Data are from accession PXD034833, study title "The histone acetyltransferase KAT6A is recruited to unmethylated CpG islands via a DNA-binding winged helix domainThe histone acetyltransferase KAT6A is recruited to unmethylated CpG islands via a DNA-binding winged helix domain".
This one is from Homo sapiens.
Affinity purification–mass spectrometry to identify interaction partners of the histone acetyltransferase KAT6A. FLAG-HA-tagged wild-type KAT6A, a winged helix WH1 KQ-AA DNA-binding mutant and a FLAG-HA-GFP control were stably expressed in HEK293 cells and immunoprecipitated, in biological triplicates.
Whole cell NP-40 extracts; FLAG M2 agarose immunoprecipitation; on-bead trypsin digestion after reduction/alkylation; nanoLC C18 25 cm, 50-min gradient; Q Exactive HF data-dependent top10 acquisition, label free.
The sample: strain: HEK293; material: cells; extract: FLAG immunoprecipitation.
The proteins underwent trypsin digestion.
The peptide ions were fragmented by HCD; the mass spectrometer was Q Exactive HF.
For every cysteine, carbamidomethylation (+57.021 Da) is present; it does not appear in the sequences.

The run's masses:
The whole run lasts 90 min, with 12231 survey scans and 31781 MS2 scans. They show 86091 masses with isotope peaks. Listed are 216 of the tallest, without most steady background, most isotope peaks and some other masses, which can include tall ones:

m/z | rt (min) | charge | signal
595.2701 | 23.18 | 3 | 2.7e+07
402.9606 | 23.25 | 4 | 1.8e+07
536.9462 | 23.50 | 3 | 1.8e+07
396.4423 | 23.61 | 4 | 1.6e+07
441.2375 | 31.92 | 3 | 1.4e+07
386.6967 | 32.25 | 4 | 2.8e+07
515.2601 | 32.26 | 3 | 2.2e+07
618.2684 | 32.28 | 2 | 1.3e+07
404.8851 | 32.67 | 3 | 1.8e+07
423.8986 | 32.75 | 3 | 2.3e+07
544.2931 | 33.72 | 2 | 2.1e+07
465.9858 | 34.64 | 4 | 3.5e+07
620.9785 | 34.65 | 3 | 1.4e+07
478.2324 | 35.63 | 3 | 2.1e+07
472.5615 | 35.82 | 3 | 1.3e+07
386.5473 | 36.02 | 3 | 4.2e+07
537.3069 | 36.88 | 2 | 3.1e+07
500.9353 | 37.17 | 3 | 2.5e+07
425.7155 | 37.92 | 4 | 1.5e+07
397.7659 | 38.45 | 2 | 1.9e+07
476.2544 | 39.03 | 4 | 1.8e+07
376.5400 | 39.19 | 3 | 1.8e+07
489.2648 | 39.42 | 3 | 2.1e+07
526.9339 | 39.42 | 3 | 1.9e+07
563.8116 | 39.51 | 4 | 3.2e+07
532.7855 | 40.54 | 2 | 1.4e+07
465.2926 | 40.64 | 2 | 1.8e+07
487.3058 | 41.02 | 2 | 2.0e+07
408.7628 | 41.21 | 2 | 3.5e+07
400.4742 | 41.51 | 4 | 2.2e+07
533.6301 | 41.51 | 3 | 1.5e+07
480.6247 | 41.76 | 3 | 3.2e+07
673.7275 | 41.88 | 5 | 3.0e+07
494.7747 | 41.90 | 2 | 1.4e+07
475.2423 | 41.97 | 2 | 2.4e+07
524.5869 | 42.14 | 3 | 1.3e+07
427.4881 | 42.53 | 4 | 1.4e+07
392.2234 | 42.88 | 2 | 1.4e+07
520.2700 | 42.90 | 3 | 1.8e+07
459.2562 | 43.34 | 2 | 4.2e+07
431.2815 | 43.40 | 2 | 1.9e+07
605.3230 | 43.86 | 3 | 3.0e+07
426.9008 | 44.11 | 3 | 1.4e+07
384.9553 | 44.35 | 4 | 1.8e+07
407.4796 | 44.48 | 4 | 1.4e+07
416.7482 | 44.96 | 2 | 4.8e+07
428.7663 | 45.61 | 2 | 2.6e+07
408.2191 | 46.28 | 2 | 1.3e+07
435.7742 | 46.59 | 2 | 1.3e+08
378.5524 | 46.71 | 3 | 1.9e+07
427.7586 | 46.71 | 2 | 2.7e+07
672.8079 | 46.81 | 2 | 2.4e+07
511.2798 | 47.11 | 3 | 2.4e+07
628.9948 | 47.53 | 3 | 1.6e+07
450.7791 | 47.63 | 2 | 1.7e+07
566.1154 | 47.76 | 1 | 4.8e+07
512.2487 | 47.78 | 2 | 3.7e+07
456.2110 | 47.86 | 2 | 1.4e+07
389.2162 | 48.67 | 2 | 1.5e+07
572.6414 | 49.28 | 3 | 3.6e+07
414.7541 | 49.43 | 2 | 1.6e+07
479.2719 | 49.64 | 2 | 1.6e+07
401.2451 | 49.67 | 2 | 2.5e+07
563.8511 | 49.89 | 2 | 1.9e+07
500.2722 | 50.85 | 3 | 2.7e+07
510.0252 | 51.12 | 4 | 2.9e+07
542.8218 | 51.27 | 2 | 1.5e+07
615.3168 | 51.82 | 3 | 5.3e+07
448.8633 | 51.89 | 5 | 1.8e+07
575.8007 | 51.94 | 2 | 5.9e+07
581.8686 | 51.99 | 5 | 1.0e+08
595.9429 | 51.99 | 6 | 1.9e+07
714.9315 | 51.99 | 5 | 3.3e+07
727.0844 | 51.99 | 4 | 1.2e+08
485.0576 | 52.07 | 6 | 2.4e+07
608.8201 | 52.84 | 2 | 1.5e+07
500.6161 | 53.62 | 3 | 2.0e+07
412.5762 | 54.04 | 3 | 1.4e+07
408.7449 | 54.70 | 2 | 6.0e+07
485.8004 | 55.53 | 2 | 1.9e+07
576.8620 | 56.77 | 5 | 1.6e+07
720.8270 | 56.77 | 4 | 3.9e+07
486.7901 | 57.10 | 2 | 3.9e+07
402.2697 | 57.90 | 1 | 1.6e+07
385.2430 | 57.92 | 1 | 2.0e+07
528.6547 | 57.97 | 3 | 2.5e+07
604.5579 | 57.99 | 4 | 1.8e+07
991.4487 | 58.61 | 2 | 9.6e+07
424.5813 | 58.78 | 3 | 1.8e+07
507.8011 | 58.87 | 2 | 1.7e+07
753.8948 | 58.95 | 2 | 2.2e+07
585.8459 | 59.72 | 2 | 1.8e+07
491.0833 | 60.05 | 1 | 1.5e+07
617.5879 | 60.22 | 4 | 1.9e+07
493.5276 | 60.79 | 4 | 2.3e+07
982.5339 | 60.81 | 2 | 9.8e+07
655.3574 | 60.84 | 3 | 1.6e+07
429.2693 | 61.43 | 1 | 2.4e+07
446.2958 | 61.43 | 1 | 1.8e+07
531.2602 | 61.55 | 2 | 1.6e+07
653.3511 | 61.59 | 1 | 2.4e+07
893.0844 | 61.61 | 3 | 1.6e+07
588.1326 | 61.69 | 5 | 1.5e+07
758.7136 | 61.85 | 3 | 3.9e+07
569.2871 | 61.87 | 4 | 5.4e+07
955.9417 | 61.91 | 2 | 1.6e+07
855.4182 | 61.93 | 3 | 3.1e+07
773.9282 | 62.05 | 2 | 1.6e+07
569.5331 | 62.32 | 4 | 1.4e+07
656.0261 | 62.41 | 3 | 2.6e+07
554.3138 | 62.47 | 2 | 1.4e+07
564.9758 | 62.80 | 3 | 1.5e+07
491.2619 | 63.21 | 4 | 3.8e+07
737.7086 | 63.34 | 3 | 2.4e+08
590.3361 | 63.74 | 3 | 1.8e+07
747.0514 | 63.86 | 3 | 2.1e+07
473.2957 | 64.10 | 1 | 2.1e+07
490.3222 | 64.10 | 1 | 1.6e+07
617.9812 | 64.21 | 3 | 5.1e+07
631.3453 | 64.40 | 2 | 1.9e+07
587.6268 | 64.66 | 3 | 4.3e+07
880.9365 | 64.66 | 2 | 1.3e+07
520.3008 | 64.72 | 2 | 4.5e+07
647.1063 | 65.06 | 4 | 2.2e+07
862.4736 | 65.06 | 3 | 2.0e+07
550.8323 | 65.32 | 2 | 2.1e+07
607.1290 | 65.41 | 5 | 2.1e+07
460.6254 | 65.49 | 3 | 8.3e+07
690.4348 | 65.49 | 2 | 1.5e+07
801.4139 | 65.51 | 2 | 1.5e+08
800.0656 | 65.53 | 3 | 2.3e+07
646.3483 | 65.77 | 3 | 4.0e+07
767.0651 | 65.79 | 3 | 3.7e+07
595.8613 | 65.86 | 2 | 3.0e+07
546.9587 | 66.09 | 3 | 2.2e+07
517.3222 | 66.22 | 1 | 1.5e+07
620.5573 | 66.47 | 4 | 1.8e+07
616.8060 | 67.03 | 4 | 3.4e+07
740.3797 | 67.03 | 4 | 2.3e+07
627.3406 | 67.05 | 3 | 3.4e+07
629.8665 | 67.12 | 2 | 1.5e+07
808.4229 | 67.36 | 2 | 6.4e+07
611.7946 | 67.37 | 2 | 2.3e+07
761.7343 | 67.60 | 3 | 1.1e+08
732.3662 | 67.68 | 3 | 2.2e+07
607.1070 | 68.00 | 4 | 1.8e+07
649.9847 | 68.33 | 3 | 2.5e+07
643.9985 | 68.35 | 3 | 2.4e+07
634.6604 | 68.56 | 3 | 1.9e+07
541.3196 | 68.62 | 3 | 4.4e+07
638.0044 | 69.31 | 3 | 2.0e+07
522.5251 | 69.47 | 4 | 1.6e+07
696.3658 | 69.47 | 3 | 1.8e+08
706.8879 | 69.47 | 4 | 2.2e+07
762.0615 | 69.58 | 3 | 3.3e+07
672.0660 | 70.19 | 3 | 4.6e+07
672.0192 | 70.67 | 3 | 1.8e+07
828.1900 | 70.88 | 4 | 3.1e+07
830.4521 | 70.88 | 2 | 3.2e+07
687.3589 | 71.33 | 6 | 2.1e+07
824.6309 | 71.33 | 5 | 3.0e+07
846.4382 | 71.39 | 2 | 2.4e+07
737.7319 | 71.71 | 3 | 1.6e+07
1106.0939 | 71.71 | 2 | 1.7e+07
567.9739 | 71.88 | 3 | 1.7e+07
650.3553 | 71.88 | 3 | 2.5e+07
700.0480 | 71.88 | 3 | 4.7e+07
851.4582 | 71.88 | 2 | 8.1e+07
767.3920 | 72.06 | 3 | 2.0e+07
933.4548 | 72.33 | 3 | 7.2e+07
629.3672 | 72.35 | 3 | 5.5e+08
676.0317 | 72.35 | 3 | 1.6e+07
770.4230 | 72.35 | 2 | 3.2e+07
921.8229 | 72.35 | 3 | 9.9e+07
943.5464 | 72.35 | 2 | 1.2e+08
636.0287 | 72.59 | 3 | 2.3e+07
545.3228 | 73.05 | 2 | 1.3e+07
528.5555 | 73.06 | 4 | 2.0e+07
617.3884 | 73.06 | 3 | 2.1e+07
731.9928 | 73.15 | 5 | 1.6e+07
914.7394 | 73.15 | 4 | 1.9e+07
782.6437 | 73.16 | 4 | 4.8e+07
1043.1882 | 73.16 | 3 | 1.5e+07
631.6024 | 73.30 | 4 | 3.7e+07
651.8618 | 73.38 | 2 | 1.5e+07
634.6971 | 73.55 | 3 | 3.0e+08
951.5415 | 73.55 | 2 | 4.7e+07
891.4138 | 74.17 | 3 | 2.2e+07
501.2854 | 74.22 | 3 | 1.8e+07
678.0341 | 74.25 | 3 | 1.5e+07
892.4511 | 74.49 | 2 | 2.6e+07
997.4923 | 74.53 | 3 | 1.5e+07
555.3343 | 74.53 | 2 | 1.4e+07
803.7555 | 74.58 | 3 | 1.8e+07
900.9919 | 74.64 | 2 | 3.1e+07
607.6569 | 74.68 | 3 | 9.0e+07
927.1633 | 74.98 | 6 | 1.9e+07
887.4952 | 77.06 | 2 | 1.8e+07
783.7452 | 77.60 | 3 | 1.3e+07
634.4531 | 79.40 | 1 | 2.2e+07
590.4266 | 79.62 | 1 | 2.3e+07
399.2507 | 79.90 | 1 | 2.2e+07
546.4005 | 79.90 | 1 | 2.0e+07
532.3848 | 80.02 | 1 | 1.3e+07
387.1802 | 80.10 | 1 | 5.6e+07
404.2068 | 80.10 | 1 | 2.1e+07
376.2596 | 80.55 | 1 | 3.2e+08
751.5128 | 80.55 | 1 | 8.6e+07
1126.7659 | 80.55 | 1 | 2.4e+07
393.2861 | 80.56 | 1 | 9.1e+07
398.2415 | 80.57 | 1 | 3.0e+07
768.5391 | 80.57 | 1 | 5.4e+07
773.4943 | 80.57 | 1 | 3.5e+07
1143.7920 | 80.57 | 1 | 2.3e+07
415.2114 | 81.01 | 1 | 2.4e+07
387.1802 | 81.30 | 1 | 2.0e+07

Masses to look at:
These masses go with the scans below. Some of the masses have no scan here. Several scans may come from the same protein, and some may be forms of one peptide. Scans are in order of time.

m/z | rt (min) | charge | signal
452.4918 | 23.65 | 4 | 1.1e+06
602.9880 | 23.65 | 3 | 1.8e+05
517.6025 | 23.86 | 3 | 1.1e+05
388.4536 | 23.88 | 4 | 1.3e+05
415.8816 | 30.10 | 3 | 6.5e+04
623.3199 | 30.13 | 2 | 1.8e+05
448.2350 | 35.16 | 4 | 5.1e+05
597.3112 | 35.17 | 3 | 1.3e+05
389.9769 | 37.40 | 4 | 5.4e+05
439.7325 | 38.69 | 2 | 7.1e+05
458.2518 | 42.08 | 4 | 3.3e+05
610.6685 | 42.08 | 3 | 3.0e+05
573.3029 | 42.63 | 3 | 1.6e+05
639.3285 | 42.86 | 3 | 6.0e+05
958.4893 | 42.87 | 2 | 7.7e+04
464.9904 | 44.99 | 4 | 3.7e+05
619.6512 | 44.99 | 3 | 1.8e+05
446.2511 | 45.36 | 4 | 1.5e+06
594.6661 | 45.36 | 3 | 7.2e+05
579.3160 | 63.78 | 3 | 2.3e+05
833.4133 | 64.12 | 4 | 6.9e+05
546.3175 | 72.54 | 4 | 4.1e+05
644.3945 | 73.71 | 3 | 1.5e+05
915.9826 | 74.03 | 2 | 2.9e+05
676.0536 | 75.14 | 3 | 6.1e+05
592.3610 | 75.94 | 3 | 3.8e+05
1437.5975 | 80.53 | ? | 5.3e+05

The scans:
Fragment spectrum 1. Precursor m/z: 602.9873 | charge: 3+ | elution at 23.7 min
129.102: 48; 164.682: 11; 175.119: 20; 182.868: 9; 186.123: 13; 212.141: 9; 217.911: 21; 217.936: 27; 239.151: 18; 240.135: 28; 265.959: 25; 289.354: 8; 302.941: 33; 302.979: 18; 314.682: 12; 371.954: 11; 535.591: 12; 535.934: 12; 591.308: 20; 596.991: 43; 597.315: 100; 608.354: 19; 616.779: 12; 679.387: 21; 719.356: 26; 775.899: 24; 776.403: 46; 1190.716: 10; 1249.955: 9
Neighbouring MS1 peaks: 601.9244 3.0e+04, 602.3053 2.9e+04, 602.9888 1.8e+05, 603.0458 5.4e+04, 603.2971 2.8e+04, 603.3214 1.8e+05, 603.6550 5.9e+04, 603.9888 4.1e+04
Suggested sequence: QKIEDNSQGKAFASKR
Conf.: 90%
From: Transcription factor E2F7 (E2F7, Q96AV8)
Fragment ions:
175.12  y(1)
186.12  internal GK
239.15  b(2)-18
240.14  b(2)-17
591.31  b(11)-18^2
596.99  parent-18^3
597.32  y(11)^2
608.35  y(5)
679.39  y(6)
719.36  y(13)^2
775.90  y(14)^2

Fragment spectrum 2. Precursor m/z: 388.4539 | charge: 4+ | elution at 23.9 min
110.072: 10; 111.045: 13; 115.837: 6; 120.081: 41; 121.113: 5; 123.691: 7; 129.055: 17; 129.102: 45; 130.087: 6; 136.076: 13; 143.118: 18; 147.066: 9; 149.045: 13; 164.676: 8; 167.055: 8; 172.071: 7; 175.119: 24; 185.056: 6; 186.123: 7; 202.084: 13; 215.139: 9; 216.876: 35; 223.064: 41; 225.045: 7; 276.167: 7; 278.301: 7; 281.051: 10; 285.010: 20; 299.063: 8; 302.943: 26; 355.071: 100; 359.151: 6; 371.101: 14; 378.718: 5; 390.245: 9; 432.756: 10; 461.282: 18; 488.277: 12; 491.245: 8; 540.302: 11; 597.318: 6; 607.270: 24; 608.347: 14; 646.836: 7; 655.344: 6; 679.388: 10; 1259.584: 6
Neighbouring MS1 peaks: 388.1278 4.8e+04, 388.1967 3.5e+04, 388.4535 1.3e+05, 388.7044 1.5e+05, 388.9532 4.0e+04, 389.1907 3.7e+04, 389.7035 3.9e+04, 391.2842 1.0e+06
Against scan 1, the neutral mass is about 256.15 Da lighter. Shared peaks include scan 1's y(1), y(5), y(6) and y(11)^2.
Suggested sequence: IEDNSQGKAFASKR
Conf.: 99%
From: Transcription factor E2F7 (E2F7, Q96AV8)
Fragment ions:
120.08  immonium F
175.12  y(1)
215.14  a(2)
390.25  y(3)
432.76  y(8)^2
461.28  y(4)
540.30  y(10)^2
597.32  y(11)^2
608.35  y(5)
679.39  y(6)

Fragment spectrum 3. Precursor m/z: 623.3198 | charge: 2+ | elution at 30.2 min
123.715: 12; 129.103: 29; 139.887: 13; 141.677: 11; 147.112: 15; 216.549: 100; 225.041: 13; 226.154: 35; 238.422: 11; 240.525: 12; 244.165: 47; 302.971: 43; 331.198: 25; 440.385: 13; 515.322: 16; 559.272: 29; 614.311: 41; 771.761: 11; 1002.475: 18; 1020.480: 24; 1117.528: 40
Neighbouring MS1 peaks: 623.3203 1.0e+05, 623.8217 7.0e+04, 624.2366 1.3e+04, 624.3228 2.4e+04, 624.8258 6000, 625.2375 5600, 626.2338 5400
Suggested sequence: KPSDSTDLASPK
Conf.: 99%
From: Transcription factor E2F7 (E2F7, Q96AV8)
Fragment ions:
129.10  y(1)-18
147.11  y(1)
226.15  b(2)
244.17  y(2)
331.20  y(3)
515.32  y(5)
559.27  y(11)^2
614.31  parent-18^2
1002.48  b(10)
1020.48  y(10)
1117.53  y(11)

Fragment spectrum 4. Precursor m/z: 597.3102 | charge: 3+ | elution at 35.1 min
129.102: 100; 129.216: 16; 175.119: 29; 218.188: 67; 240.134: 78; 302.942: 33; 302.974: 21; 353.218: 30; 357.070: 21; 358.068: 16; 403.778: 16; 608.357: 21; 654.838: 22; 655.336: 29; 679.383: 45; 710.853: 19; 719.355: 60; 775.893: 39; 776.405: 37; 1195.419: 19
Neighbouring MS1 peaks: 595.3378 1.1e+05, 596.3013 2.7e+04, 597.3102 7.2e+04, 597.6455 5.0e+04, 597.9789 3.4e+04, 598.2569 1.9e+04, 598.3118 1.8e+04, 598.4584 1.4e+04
Against scan 1, the neutral mass is about 17.03 Da lighter. Shared peaks include scan 1's y(1), y(5), y(6), y(13)^2 and y(14)^2.
Suggested sequence: (pyro)-QKIEDNSQGKAFASKR
Conf.: 90%
From: Transcription factor E2F7 (E2F7, Q96AV8)
Fragment ions:
175.12  y(1)
240.13  b(2)
353.22  b(3)
608.36  y(5)
654.84  y(12)^2
655.34  y(12)^2 iso1
679.38  y(6)
710.85  y(13)-17^2
719.36  y(13)^2
775.89  y(14)^2

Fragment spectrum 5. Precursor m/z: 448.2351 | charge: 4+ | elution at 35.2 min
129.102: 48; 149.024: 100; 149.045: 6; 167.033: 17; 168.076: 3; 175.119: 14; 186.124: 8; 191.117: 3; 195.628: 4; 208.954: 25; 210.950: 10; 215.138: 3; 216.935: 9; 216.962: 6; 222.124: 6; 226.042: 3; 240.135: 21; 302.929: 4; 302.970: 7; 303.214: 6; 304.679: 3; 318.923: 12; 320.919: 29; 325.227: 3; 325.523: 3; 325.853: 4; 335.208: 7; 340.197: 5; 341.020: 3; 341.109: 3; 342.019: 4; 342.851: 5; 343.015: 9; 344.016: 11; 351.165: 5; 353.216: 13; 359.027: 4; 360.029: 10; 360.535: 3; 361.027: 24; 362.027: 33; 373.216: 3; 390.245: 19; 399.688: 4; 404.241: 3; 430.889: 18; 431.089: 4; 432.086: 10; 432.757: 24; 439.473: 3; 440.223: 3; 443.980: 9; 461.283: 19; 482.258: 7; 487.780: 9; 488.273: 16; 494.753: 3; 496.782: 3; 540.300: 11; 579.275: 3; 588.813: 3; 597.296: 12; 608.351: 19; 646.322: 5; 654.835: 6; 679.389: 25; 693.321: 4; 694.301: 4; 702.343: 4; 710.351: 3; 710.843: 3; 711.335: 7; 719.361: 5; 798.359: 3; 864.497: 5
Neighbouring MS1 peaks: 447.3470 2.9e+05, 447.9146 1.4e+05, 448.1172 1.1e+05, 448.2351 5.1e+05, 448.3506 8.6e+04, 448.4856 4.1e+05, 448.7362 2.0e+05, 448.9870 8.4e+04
The same neutral mass as scan 4, in a different charge state and at about the same time. Recurring here: scan 4's b(2), b(3), y(1), y(5), y(6), y(12)^2 and y(13)^2.
Suggested sequence: (pyro)-QKIEDNSQGKAFASKR
Conf.: 99%
From: Transcription factor E2F7 (E2F7, Q96AV8)
Fragment ions:
175.12  y(1)
186.12  internal GK
195.63  y(3)^2
222.12  b(2)-18
240.14  b(2)
303.21  y(2)
304.68  y(5)^2
325.23  a(3)
335.21  b(3)-18
340.20  y(6)^2
353.22  b(3)
360.54  y(10)^3
373.22  y(3)-17
390.25  y(3)
399.69  b(7)^2
404.24  y(7)^2
432.76  y(8)^2
443.98  parent-17^4
461.28  y(4)
482.26  b(4)
487.78  y(9)-18^2
488.27  y(9)-17^2
496.78  y(9)^2
540.30  y(10)^2
579.28  b(5)-18
588.81  y(11)-17^2
597.30  b(5)
608.35  y(5)
646.32  y(12)-17^2
654.84  y(12)^2
679.39  y(6)
693.32  b(6)-18
694.30  b(6)-17
710.35  y(13)-18^2
710.84  y(13)-17^2
711.34  b(6)
719.36  y(13)^2
798.36  b(7)
864.50  y(8)

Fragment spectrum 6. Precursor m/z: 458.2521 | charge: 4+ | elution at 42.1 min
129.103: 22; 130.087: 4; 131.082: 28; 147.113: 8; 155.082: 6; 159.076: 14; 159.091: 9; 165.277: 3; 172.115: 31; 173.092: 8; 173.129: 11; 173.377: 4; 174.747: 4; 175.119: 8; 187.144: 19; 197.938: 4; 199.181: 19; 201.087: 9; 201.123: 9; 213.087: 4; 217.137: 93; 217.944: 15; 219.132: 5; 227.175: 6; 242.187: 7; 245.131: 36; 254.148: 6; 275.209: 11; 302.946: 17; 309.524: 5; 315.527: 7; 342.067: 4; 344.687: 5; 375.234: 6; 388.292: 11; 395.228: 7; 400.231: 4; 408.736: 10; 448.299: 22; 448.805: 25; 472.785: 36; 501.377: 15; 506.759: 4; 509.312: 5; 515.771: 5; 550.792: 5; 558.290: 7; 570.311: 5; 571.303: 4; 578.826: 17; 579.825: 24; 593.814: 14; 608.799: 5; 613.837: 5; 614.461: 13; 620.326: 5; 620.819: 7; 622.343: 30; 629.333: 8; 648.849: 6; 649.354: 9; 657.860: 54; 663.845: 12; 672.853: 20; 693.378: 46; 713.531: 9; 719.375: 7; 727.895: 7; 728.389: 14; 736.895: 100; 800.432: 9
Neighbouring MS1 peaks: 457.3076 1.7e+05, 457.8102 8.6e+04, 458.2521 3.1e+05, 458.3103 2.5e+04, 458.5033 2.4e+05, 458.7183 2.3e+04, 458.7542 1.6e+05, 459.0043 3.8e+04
Suggested sequence: MLISAASPDIRDREKK
Conf.: 99%
From: Transcription factor E2F7 (E2F7, Q96AV8)
Fragment ions:
129.10  y(1)-18
130.09  y(1)-17
131.08  internal SA-28
147.11  y(1)
159.08  internal SA
173.13  internal IS-28
199.18  internal LI-28
201.12  internal IS
213.09  internal PD
217.14  a(2)
227.18  internal LI
245.13  b(2)
275.21  y(2)
315.53  y(7)^3
472.79  y(7)^2
570.31  y(9)-17^2
578.83  y(9)^2
613.84  y(10)-17^2
622.34  y(10)^2
648.85  y(11)-18^2
649.35  y(11)-17^2
657.86  y(11)^2
693.38  y(12)^2
727.90  y(13)-18^2
728.39  y(13)-17^2
736.90  y(13)^2
Likely also present: EAVLLLKK, charge 2, m/z 457.31; its peaks: b(2) 201.09, y(3) 388.29, y(4) 501.38, y(5) 614.46, y(6) 713.53

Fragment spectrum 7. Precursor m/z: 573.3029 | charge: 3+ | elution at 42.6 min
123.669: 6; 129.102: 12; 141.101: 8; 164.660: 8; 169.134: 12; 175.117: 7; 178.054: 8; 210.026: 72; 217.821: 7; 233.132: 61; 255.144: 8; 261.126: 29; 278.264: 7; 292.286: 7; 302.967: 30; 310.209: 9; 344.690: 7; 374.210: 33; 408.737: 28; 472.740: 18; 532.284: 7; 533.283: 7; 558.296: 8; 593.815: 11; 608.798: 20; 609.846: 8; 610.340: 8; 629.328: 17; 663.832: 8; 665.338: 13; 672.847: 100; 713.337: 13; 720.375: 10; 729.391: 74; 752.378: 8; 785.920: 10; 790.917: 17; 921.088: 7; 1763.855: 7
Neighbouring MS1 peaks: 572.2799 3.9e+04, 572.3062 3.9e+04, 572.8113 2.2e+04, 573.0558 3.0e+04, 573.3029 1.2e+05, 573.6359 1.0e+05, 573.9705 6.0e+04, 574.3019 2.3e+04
Suggested sequence: M(ox)LISAASPDIRDREK
Conf.: 99%
From: Transcription factor E2F7 (E2F7, Q96AV8)
Fragment ions:
129.10  y(1)-18
233.13  a(2)
261.13  b(2)
374.21  b(3)
408.74  y(6)^2
532.28  b(5)
558.30  y(9)^2
593.82  y(10)^2
629.33  y(11)^2
663.83  y(12)-18^2
672.85  y(12)^2
720.38  y(13)-18^2
729.39  y(13)^2
785.92  y(14)^2

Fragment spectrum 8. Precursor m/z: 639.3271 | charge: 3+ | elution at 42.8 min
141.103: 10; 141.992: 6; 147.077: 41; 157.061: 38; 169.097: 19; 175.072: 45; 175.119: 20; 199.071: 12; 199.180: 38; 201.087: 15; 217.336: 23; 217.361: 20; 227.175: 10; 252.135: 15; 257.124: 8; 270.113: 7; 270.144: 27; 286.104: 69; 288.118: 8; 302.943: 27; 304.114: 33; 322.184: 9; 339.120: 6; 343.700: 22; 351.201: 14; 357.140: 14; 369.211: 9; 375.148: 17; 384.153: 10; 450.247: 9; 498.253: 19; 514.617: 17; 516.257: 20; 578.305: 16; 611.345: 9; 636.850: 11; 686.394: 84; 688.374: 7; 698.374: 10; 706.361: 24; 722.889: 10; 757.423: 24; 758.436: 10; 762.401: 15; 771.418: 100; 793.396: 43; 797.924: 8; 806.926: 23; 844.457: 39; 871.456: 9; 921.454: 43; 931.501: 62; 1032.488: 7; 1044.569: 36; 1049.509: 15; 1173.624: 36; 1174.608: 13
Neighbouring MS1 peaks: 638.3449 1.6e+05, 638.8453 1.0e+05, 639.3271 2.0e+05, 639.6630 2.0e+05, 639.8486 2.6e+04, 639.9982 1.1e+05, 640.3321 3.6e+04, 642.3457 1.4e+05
Suggested sequence: SSEAPATVELSSAPSAQKR
Conf.: 99%
From: Transcription factor E2F7 (E2F7, Q96AV8)
Fragment ions:
141.10  internal AP-28
147.08  a(2)
157.06  b(2)-18
169.10  internal AP
175.07  b(2)
175.12  y(1)
201.09  internal EA
252.14  internal PAT-18
270.14  internal PAT
286.10  b(3)-18
288.12  internal SEA
304.11  b(3)
343.70  y(6)^2
357.14  b(4)-18
369.21  internal PATV
375.15  b(4)
498.25  internal PATVE
578.31  y(11)-18^2
636.85  y(12)^2
686.39  y(6)
722.89  y(14)^2
757.42  y(7)
762.40  y(15)-18^2
771.42  y(15)^2
797.92  y(16)-18^2
806.93  y(16)^2
844.46  y(8)
871.46  y(17)^2
931.50  y(9)
1044.57  y(10)
1173.62  y(11)

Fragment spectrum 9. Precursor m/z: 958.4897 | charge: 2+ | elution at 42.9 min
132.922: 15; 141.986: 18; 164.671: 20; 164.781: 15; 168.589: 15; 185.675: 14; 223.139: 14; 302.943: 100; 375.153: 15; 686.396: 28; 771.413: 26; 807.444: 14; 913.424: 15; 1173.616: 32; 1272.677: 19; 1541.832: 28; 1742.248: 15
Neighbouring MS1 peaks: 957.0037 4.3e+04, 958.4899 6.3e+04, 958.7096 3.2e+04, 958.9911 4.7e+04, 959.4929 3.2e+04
Same neutral mass as scan 8, in a different charge state and at about the same time. Shared peaks include that scan's b(4), y(6), y(11) and y(15)^2.
Suggested sequence: SSEAPATVELSSAPSAQKR
Conf.: 60%
Alternatives: something else (40%)
From: Transcription factor E2F7 (E2F7, Q96AV8), if the peptide is right
Fragment ions:
375.15  b(4)
686.40  y(6)
771.41  y(15)^2
1173.62  y(11)
1272.68  y(12)
1541.83  y(15)

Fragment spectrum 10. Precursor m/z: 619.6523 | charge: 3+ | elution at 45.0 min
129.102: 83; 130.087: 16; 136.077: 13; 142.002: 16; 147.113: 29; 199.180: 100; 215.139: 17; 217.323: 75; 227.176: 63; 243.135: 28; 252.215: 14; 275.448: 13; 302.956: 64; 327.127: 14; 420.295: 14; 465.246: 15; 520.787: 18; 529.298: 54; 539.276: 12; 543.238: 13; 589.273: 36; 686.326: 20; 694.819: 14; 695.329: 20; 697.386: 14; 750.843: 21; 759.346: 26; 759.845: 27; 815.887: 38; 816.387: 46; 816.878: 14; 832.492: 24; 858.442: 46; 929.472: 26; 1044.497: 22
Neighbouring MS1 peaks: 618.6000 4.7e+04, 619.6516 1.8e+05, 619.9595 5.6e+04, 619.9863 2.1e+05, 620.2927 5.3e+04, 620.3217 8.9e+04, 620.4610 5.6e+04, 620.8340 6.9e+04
Suggested sequence: ILIEESQDAPDHSKFK
Conf.: 90%
From: Transcription factor E2F7 (E2F7, Q96AV8)
Fragment ions:
129.10  y(1)-18
130.09  y(1)-17
147.11  y(1)
199.18  a(2)
227.18  b(2)
465.25  y(8)^2
694.82  y(12)^2
750.84  y(13)-17^2
759.35  y(13)^2
759.85  y(13)^2 iso1
815.89  y(14)^2
816.39  y(14)^2 iso1
858.44  y(7)
929.47  y(8)
1044.50  y(9)

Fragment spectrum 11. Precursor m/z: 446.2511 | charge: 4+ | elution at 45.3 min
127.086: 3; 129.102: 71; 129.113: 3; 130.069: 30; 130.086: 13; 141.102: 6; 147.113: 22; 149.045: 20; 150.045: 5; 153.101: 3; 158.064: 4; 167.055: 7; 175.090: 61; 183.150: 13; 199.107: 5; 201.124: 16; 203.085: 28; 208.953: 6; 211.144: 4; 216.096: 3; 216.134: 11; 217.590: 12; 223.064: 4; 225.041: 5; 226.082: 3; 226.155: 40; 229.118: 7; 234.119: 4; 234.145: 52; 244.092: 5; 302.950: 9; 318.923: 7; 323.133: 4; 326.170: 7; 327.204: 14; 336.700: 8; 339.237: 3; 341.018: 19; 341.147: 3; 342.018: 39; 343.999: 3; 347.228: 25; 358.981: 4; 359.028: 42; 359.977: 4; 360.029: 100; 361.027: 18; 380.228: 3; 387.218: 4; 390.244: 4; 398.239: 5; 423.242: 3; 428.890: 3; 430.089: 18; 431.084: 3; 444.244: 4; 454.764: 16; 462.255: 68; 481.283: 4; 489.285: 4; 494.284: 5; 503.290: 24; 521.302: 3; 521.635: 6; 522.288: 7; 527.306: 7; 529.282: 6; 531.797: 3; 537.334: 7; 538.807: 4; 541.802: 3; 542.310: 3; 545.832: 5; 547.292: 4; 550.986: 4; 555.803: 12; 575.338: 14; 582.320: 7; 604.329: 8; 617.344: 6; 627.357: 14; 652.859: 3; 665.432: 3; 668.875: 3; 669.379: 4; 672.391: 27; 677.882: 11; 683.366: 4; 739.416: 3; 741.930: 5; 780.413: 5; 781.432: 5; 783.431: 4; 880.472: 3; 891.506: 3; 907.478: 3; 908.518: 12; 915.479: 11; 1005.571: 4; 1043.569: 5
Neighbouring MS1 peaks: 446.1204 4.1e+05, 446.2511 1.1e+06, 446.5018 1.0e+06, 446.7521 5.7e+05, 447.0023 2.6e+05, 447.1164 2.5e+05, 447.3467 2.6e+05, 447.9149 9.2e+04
Suggested sequence: MAPKTPIKNEPIDLSK
Conf.: 99%
From: Transcription factor E2F7 (E2F7, Q96AV8)
Fragment ions:
129.10  y(1)-18
130.09  y(1)-17
147.11  y(1)
175.09  a(2)
203.09  b(2)
216.13  y(2)-18
234.15  y(2)
323.13  internal NEP-18
326.17  internal PID
327.20  internal PKT
336.70  y(6)^2
339.24  internal PIK
341.15  internal NEP
347.23  y(3)
398.24  internal APKT
444.24  y(4)-18
462.26  y(4)
522.29  y(9)^2
527.31  y(14)^3
529.28  b(5)
547.29  b(10)-17^2
550.99  y(15)^3
555.80  b(10)^2
575.34  y(5)
604.33  b(11)^2
627.36  y(11)^2
665.43  internal PKTPIK
668.88  y(12)-18^2
669.38  y(12)-18^2 iso1
672.39  y(6)
677.88  y(12)^2
739.42  b(7)
741.93  y(13)^2
783.43  y(7)-18
915.48  y(8)
1043.57  y(9)

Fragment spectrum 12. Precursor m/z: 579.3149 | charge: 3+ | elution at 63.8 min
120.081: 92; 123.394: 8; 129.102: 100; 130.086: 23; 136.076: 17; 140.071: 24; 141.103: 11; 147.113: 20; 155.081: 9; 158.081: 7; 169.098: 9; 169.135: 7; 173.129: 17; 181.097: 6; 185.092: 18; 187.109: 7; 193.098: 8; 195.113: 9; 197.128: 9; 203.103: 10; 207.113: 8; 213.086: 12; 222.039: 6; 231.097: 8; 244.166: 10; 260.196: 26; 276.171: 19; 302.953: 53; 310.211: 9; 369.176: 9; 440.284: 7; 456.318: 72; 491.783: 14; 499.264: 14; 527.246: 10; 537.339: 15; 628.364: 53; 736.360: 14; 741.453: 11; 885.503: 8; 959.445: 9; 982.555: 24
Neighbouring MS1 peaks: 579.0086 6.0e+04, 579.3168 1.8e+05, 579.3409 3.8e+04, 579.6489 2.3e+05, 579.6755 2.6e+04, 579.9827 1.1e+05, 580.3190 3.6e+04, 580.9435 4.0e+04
Suggested sequence: ETFFKTPGSLGDPVLK
Conf.: 99%
From: Transcription factor E2F7 (E2F7, Q96AV8)
Fragment ions:
120.08  immonium F
129.10  y(1)-18
130.09  y(1)-17
147.11  y(1)
155.08  internal PG
169.14  internal PV-28
197.13  internal PV
203.10  a(2)
213.09  b(2)-18
231.10  b(2)
260.20  y(2)
276.17  internal FK
310.21  internal PVL
369.18  b(6)-17^2
456.32  y(4)
491.78  y(10)^2
527.25  internal PGSLGD
628.36  y(6)
736.36  b(6)-18
741.45  y(7)
885.50  y(9)
982.56  y(10)

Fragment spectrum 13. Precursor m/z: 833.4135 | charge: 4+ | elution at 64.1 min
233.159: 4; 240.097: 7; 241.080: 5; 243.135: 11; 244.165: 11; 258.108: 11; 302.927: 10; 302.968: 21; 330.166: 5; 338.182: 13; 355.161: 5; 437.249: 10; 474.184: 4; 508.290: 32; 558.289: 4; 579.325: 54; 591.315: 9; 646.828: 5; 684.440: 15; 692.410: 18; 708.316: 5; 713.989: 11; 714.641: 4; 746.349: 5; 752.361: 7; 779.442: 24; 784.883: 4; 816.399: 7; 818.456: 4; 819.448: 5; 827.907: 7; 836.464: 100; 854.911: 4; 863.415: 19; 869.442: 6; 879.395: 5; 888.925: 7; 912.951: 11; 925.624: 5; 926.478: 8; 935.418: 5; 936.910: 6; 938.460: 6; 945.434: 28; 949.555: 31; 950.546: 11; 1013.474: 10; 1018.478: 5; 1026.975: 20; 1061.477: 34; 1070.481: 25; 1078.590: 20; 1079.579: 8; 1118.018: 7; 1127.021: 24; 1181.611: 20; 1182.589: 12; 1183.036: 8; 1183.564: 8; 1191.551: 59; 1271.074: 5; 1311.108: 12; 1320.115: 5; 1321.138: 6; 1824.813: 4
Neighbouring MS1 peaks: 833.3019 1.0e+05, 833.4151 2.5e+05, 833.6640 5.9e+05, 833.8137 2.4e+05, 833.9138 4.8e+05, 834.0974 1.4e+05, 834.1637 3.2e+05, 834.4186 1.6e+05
Suggested sequence: KVNSEPSSPYREEQGSGGYSLEIGSLAAVYR
Conf.: 99%
From: Transcription factor E2F7 (E2F7, Q96AV8)
Fragment ions:
240.10  internal EQ-18
243.14  internal LE
258.11  internal EQ
330.17  internal SLE
338.18  y(2)
437.25  y(3)
508.29  y(4)
558.29  b(5)
579.33  y(5)
692.41  y(6)
713.99  b(20)^3
752.36  b(13)^2
779.44  y(7)
816.40  b(14)^2
818.46  y(8)-18
819.45  y(8)-17
836.46  y(8)
879.40  b(16)-18^2
936.91  b(18)-17^2
945.43  b(18)^2
949.56  y(9)
1026.98  b(19)^2
1061.48  b(20)-18^2
1070.48  b(20)^2
1078.59  y(10)
1118.02  b(21)-18^2
1127.02  b(21)^2
1183.04  b(22)-17^2
1191.55  b(22)^2
1311.11  b(25)-18^2
1320.12  b(25)^2

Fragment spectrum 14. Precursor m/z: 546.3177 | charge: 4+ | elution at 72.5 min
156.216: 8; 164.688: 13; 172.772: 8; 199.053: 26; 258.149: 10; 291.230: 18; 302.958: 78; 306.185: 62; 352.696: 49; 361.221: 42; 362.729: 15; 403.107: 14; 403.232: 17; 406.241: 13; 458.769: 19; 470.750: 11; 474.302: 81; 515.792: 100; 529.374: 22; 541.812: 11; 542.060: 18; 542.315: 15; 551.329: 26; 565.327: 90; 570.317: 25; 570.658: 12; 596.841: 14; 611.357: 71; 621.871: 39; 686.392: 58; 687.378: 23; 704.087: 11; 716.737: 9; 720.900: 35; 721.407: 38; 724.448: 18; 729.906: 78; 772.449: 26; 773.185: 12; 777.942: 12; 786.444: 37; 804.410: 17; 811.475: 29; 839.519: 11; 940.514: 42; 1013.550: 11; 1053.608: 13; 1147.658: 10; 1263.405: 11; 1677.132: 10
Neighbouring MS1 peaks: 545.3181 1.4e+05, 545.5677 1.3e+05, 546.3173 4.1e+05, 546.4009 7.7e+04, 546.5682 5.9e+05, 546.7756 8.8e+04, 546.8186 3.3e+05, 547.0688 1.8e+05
Suggested sequence: RRIYDIVNVLESLHLVSR
Conf.: 99%
From: Transcription factor E2F7 (E2F7, Q96AV8)
Fragment ions:
306.19  y(5)^2
352.70  b(5)^2
361.22  y(3)
362.73  y(6)^2
406.24  y(7)^2
458.77  b(7)^2
474.30  y(4)
515.79  b(8)^2
541.81  parent-18^4
542.06  parent-17^4
542.32  parent-17^4 iso1
565.33  b(9)^2
570.32  b(14)^3
611.36  y(5)
621.87  b(10)^2
686.39  b(11)^2
720.90  b(12)-18^2
721.41  b(12)-17^2
724.45  y(6)
729.91  b(12)^2
777.94  b(13)-17^2
786.44  b(13)^2
811.48  y(7)
940.51  y(8)
1013.55  b(8)-17
1053.61  y(9)

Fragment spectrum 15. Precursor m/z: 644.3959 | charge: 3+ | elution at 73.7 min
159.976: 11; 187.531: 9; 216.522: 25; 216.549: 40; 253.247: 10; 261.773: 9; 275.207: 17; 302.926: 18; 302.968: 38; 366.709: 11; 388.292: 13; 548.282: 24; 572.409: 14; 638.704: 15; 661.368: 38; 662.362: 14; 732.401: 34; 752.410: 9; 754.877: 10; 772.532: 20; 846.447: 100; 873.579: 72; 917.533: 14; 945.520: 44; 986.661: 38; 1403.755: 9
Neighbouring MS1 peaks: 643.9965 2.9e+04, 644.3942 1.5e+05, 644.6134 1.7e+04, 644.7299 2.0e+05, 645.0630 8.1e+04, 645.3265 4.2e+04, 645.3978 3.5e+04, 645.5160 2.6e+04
Suggested sequence: RLYDIANVLTSLALIKK
Conf.: 99%
From: Transcription factor E2F7 (E2F7, Q96AV8)
Fragment ions:
275.21  y(2)
366.71  b(6)^2
388.29  y(3)
548.28  b(4)
572.41  y(5)
661.37  b(5)
732.40  b(6)
772.53  y(7)
846.45  b(7)
873.58  y(8)
945.52  b(8)
986.66  y(9)

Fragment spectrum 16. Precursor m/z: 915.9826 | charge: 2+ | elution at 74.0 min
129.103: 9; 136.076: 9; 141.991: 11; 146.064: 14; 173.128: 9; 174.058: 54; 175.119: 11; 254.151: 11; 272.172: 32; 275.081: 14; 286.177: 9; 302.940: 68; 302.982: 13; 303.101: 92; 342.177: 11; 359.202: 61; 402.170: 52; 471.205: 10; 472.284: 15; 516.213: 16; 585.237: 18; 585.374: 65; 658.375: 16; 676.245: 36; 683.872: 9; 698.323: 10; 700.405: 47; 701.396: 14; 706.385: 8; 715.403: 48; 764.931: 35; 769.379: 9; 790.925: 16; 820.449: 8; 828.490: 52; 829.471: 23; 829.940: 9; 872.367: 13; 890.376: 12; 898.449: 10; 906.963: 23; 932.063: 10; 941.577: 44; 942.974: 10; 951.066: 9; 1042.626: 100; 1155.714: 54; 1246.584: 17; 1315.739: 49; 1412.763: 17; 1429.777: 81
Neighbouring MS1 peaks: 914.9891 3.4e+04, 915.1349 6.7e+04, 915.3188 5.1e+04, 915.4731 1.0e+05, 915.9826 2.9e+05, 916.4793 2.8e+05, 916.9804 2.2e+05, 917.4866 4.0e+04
Suggested sequence: (ac)-MEVNCLTLKDLISPR
Conf.: 90%
From: Transcription factor E2F7 (E2F7, Q96AV8)
Fragment ions:
146.06  a(1)
174.06  b(1)
175.12  y(1)
272.17  y(2)
275.08  internal NC
303.10  b(2)
342.18  y(3)-17
359.20  y(3)
402.17  b(3)
472.28  y(4)
516.21  b(4)
585.37  y(5)
658.38  y(11)^2
676.25  b(5)
700.41  y(6)
706.39  y(12)-18^2
715.40  y(12)^2
764.93  y(13)^2
820.45  y(14)-18^2
828.49  y(7)
872.37  b(7)-18
890.38  b(7)
906.96  parent-18^2
941.58  y(8)
1042.63  y(9)
1155.71  y(10)
1246.58  b(10)
1315.74  y(11)
1412.76  y(12)-17
1429.78  y(12)

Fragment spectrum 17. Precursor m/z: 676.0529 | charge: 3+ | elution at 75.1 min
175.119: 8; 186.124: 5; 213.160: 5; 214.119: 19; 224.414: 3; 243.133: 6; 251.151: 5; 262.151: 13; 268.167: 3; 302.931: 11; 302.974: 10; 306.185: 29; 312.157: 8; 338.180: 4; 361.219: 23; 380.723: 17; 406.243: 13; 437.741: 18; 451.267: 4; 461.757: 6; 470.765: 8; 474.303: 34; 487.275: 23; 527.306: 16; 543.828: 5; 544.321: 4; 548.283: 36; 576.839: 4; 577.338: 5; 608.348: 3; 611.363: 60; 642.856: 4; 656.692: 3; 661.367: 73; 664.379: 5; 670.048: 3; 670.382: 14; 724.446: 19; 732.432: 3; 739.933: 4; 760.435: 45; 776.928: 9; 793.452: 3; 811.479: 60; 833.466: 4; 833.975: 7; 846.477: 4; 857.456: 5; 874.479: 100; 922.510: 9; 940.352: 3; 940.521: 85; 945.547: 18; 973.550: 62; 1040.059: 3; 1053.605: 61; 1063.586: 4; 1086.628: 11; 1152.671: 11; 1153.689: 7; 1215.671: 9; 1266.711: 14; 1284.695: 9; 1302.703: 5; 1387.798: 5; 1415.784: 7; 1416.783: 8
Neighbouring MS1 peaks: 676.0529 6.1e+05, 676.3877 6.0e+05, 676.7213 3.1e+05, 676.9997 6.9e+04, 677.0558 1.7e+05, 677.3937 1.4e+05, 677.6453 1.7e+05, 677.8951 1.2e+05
Against scan 14, this peptide measures about 156.10 Da lighter. The peaks in common include scan 14's y(4), y(5), y(5)^2, y(6), y(7), y(7)^2, y(8) and y(9). Moved by the same mass, divided by the ion's charge: scan 14's b(7)^2 to 380.72 (b(6)^2 here), b(8)^2 to 437.74 (b(7)^2 here), b(9)^2 to 487.28 (b(8)^2 here).
Suggested sequence: RIYDIVNVLESLHLVSR
Conf.: 99%
From: Transcription factor E2F7 (E2F7, Q96AV8)
Fragment ions:
175.12  y(1)
186.12  internal VN-28
213.16  internal IV
214.12  internal VN
243.13  internal LE
251.15  internal LH
262.15  y(2)
306.19  y(5)^2
338.18  internal SLH
361.22  y(3)
380.72  b(6)^2
406.24  y(7)^2
437.74  b(7)^2
451.27  internal SLHL
461.76  y(8)-18^2
470.77  y(8)^2
474.30  y(4)
487.28  b(8)^2
527.31  y(9)^2
548.28  b(4)
576.84  y(10)^2
577.34  y(10)^2 iso1
611.36  y(5)
642.86  b(11)-18^2
661.37  b(5)
670.05  parent-18^3
670.38  parent-17^3
724.45  y(6)
739.93  y(13)^2
760.44  b(6)
776.93  b(13)^2
811.48  y(7)
833.47  b(14)^2
833.98  b(14)^2 iso1
846.48  a(7)
857.46  b(7)-17
874.48  b(7)
922.51  y(8)-18
940.52  y(8)
945.55  a(8)
973.55  b(8)
1053.61  y(9)
1086.63  b(9)
1152.67  y(10)
1215.67  b(10)
1266.71  y(11)
1284.70  b(11)-18
1302.70  b(11)
1387.80  a(12)
1415.78  b(12)
1416.78  b(12) iso1

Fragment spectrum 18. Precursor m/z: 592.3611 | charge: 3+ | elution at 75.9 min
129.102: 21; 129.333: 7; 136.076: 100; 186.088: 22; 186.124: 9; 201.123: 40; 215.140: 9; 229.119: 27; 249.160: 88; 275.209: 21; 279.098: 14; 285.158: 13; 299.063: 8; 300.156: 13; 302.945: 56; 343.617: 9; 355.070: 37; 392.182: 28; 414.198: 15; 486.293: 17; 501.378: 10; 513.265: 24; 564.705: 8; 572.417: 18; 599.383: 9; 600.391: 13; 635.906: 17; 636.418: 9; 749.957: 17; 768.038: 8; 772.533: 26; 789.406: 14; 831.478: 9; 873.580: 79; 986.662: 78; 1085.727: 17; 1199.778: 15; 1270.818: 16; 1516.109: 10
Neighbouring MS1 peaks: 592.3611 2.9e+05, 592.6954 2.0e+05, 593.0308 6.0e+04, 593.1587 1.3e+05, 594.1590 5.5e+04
Against scan 15, this peptide measures about 156.10 Da lighter. Recurring here: scan 15's y(2), y(5), y(7), y(8) and y(9). Moved by the same mass: scan 15's b(4) to 392.18 (b(3) here), b(8) to 789.41 (b(7) here).
Suggested sequence: LYDIANVLTSLALIKK
Conf.: 99%
From: Transcription factor E2F7 (E2F7, Q96AV8)
Fragment ions:
129.10  y(1)-18
136.08  immonium Y
186.09  internal AN
201.12  internal SL
215.14  internal LT
229.12  internal DI
249.16  a(2)
275.21  y(2)
279.10  internal YD
285.16  internal ANV
300.16  internal DIA
392.18  b(3)
414.20  internal DIAN
501.38  y(4)
572.42  y(5)
600.39  y(11)^2
635.91  y(12)^2
749.96  y(14)^2
772.53  y(7)
789.41  b(7)
873.58  y(8)
986.66  y(9)
1085.73  y(10)
1199.78  y(11)
1270.82  y(12)

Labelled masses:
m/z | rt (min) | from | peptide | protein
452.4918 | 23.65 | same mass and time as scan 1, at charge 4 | QKIEDNSQGKAFASKR | E2F7
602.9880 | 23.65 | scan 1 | QKIEDNSQGKAFASKR | E2F7
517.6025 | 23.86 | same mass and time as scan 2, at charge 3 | IEDNSQGKAFASKR | E2F7
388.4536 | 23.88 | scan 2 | IEDNSQGKAFASKR | E2F7
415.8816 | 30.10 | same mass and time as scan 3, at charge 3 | KPSDSTDLASPK | E2F7
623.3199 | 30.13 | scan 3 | KPSDSTDLASPK | E2F7
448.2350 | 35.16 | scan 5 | (pyro)-QKIEDNSQGKAFASKR | E2F7
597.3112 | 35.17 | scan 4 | (pyro)-QKIEDNSQGKAFASKR | E2F7
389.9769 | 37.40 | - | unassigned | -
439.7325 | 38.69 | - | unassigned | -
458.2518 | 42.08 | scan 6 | MLISAASPDIRDREKK | E2F7
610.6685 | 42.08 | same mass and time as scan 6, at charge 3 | MLISAASPDIRDREKK | E2F7
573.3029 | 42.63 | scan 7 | M(ox)LISAASPDIRDREK | E2F7
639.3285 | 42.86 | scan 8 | SSEAPATVELSSAPSAQKR | E2F7
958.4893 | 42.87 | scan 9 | SSEAPATVELSSAPSAQKR (uncertain) | E2F7, if the peptide is right
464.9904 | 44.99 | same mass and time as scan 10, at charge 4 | ILIEESQDAPDHSKFK | E2F7
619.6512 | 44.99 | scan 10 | ILIEESQDAPDHSKFK | E2F7
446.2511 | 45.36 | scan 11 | MAPKTPIKNEPIDLSK | E2F7
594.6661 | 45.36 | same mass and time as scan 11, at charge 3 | MAPKTPIKNEPIDLSK | E2F7
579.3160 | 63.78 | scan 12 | ETFFKTPGSLGDPVLK | E2F7
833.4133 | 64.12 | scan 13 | KVNSEPSSPYREEQGSGGYSLEIGSLAAVYR | E2F7
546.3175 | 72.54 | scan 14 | RRIYDIVNVLESLHLVSR | E2F7
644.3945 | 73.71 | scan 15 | RLYDIANVLTSLALIKK | E2F7
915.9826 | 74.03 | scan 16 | (ac)-MEVNCLTLKDLISPR | E2F7
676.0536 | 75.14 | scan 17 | RIYDIVNVLESLHLVSR | E2F7
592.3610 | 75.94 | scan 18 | LYDIANVLTSLALIKK | E2F7
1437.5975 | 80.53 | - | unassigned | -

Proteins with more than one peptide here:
- Scans 1, 2, 3, 4, 5, 6, 7, 8, 10, 11, 12, 13, 14, 15, 16, 17 and 18: 15 peptides of Transcription factor E2F7 (E2F7, Q96AV8). These scans cover residues 1-15, 41-56, 89-104, 184-201, 314-329, 334-350, 423-469, 577-595, 629-640 and 871-886 of its 911 residues. Scan 9 may belong here too.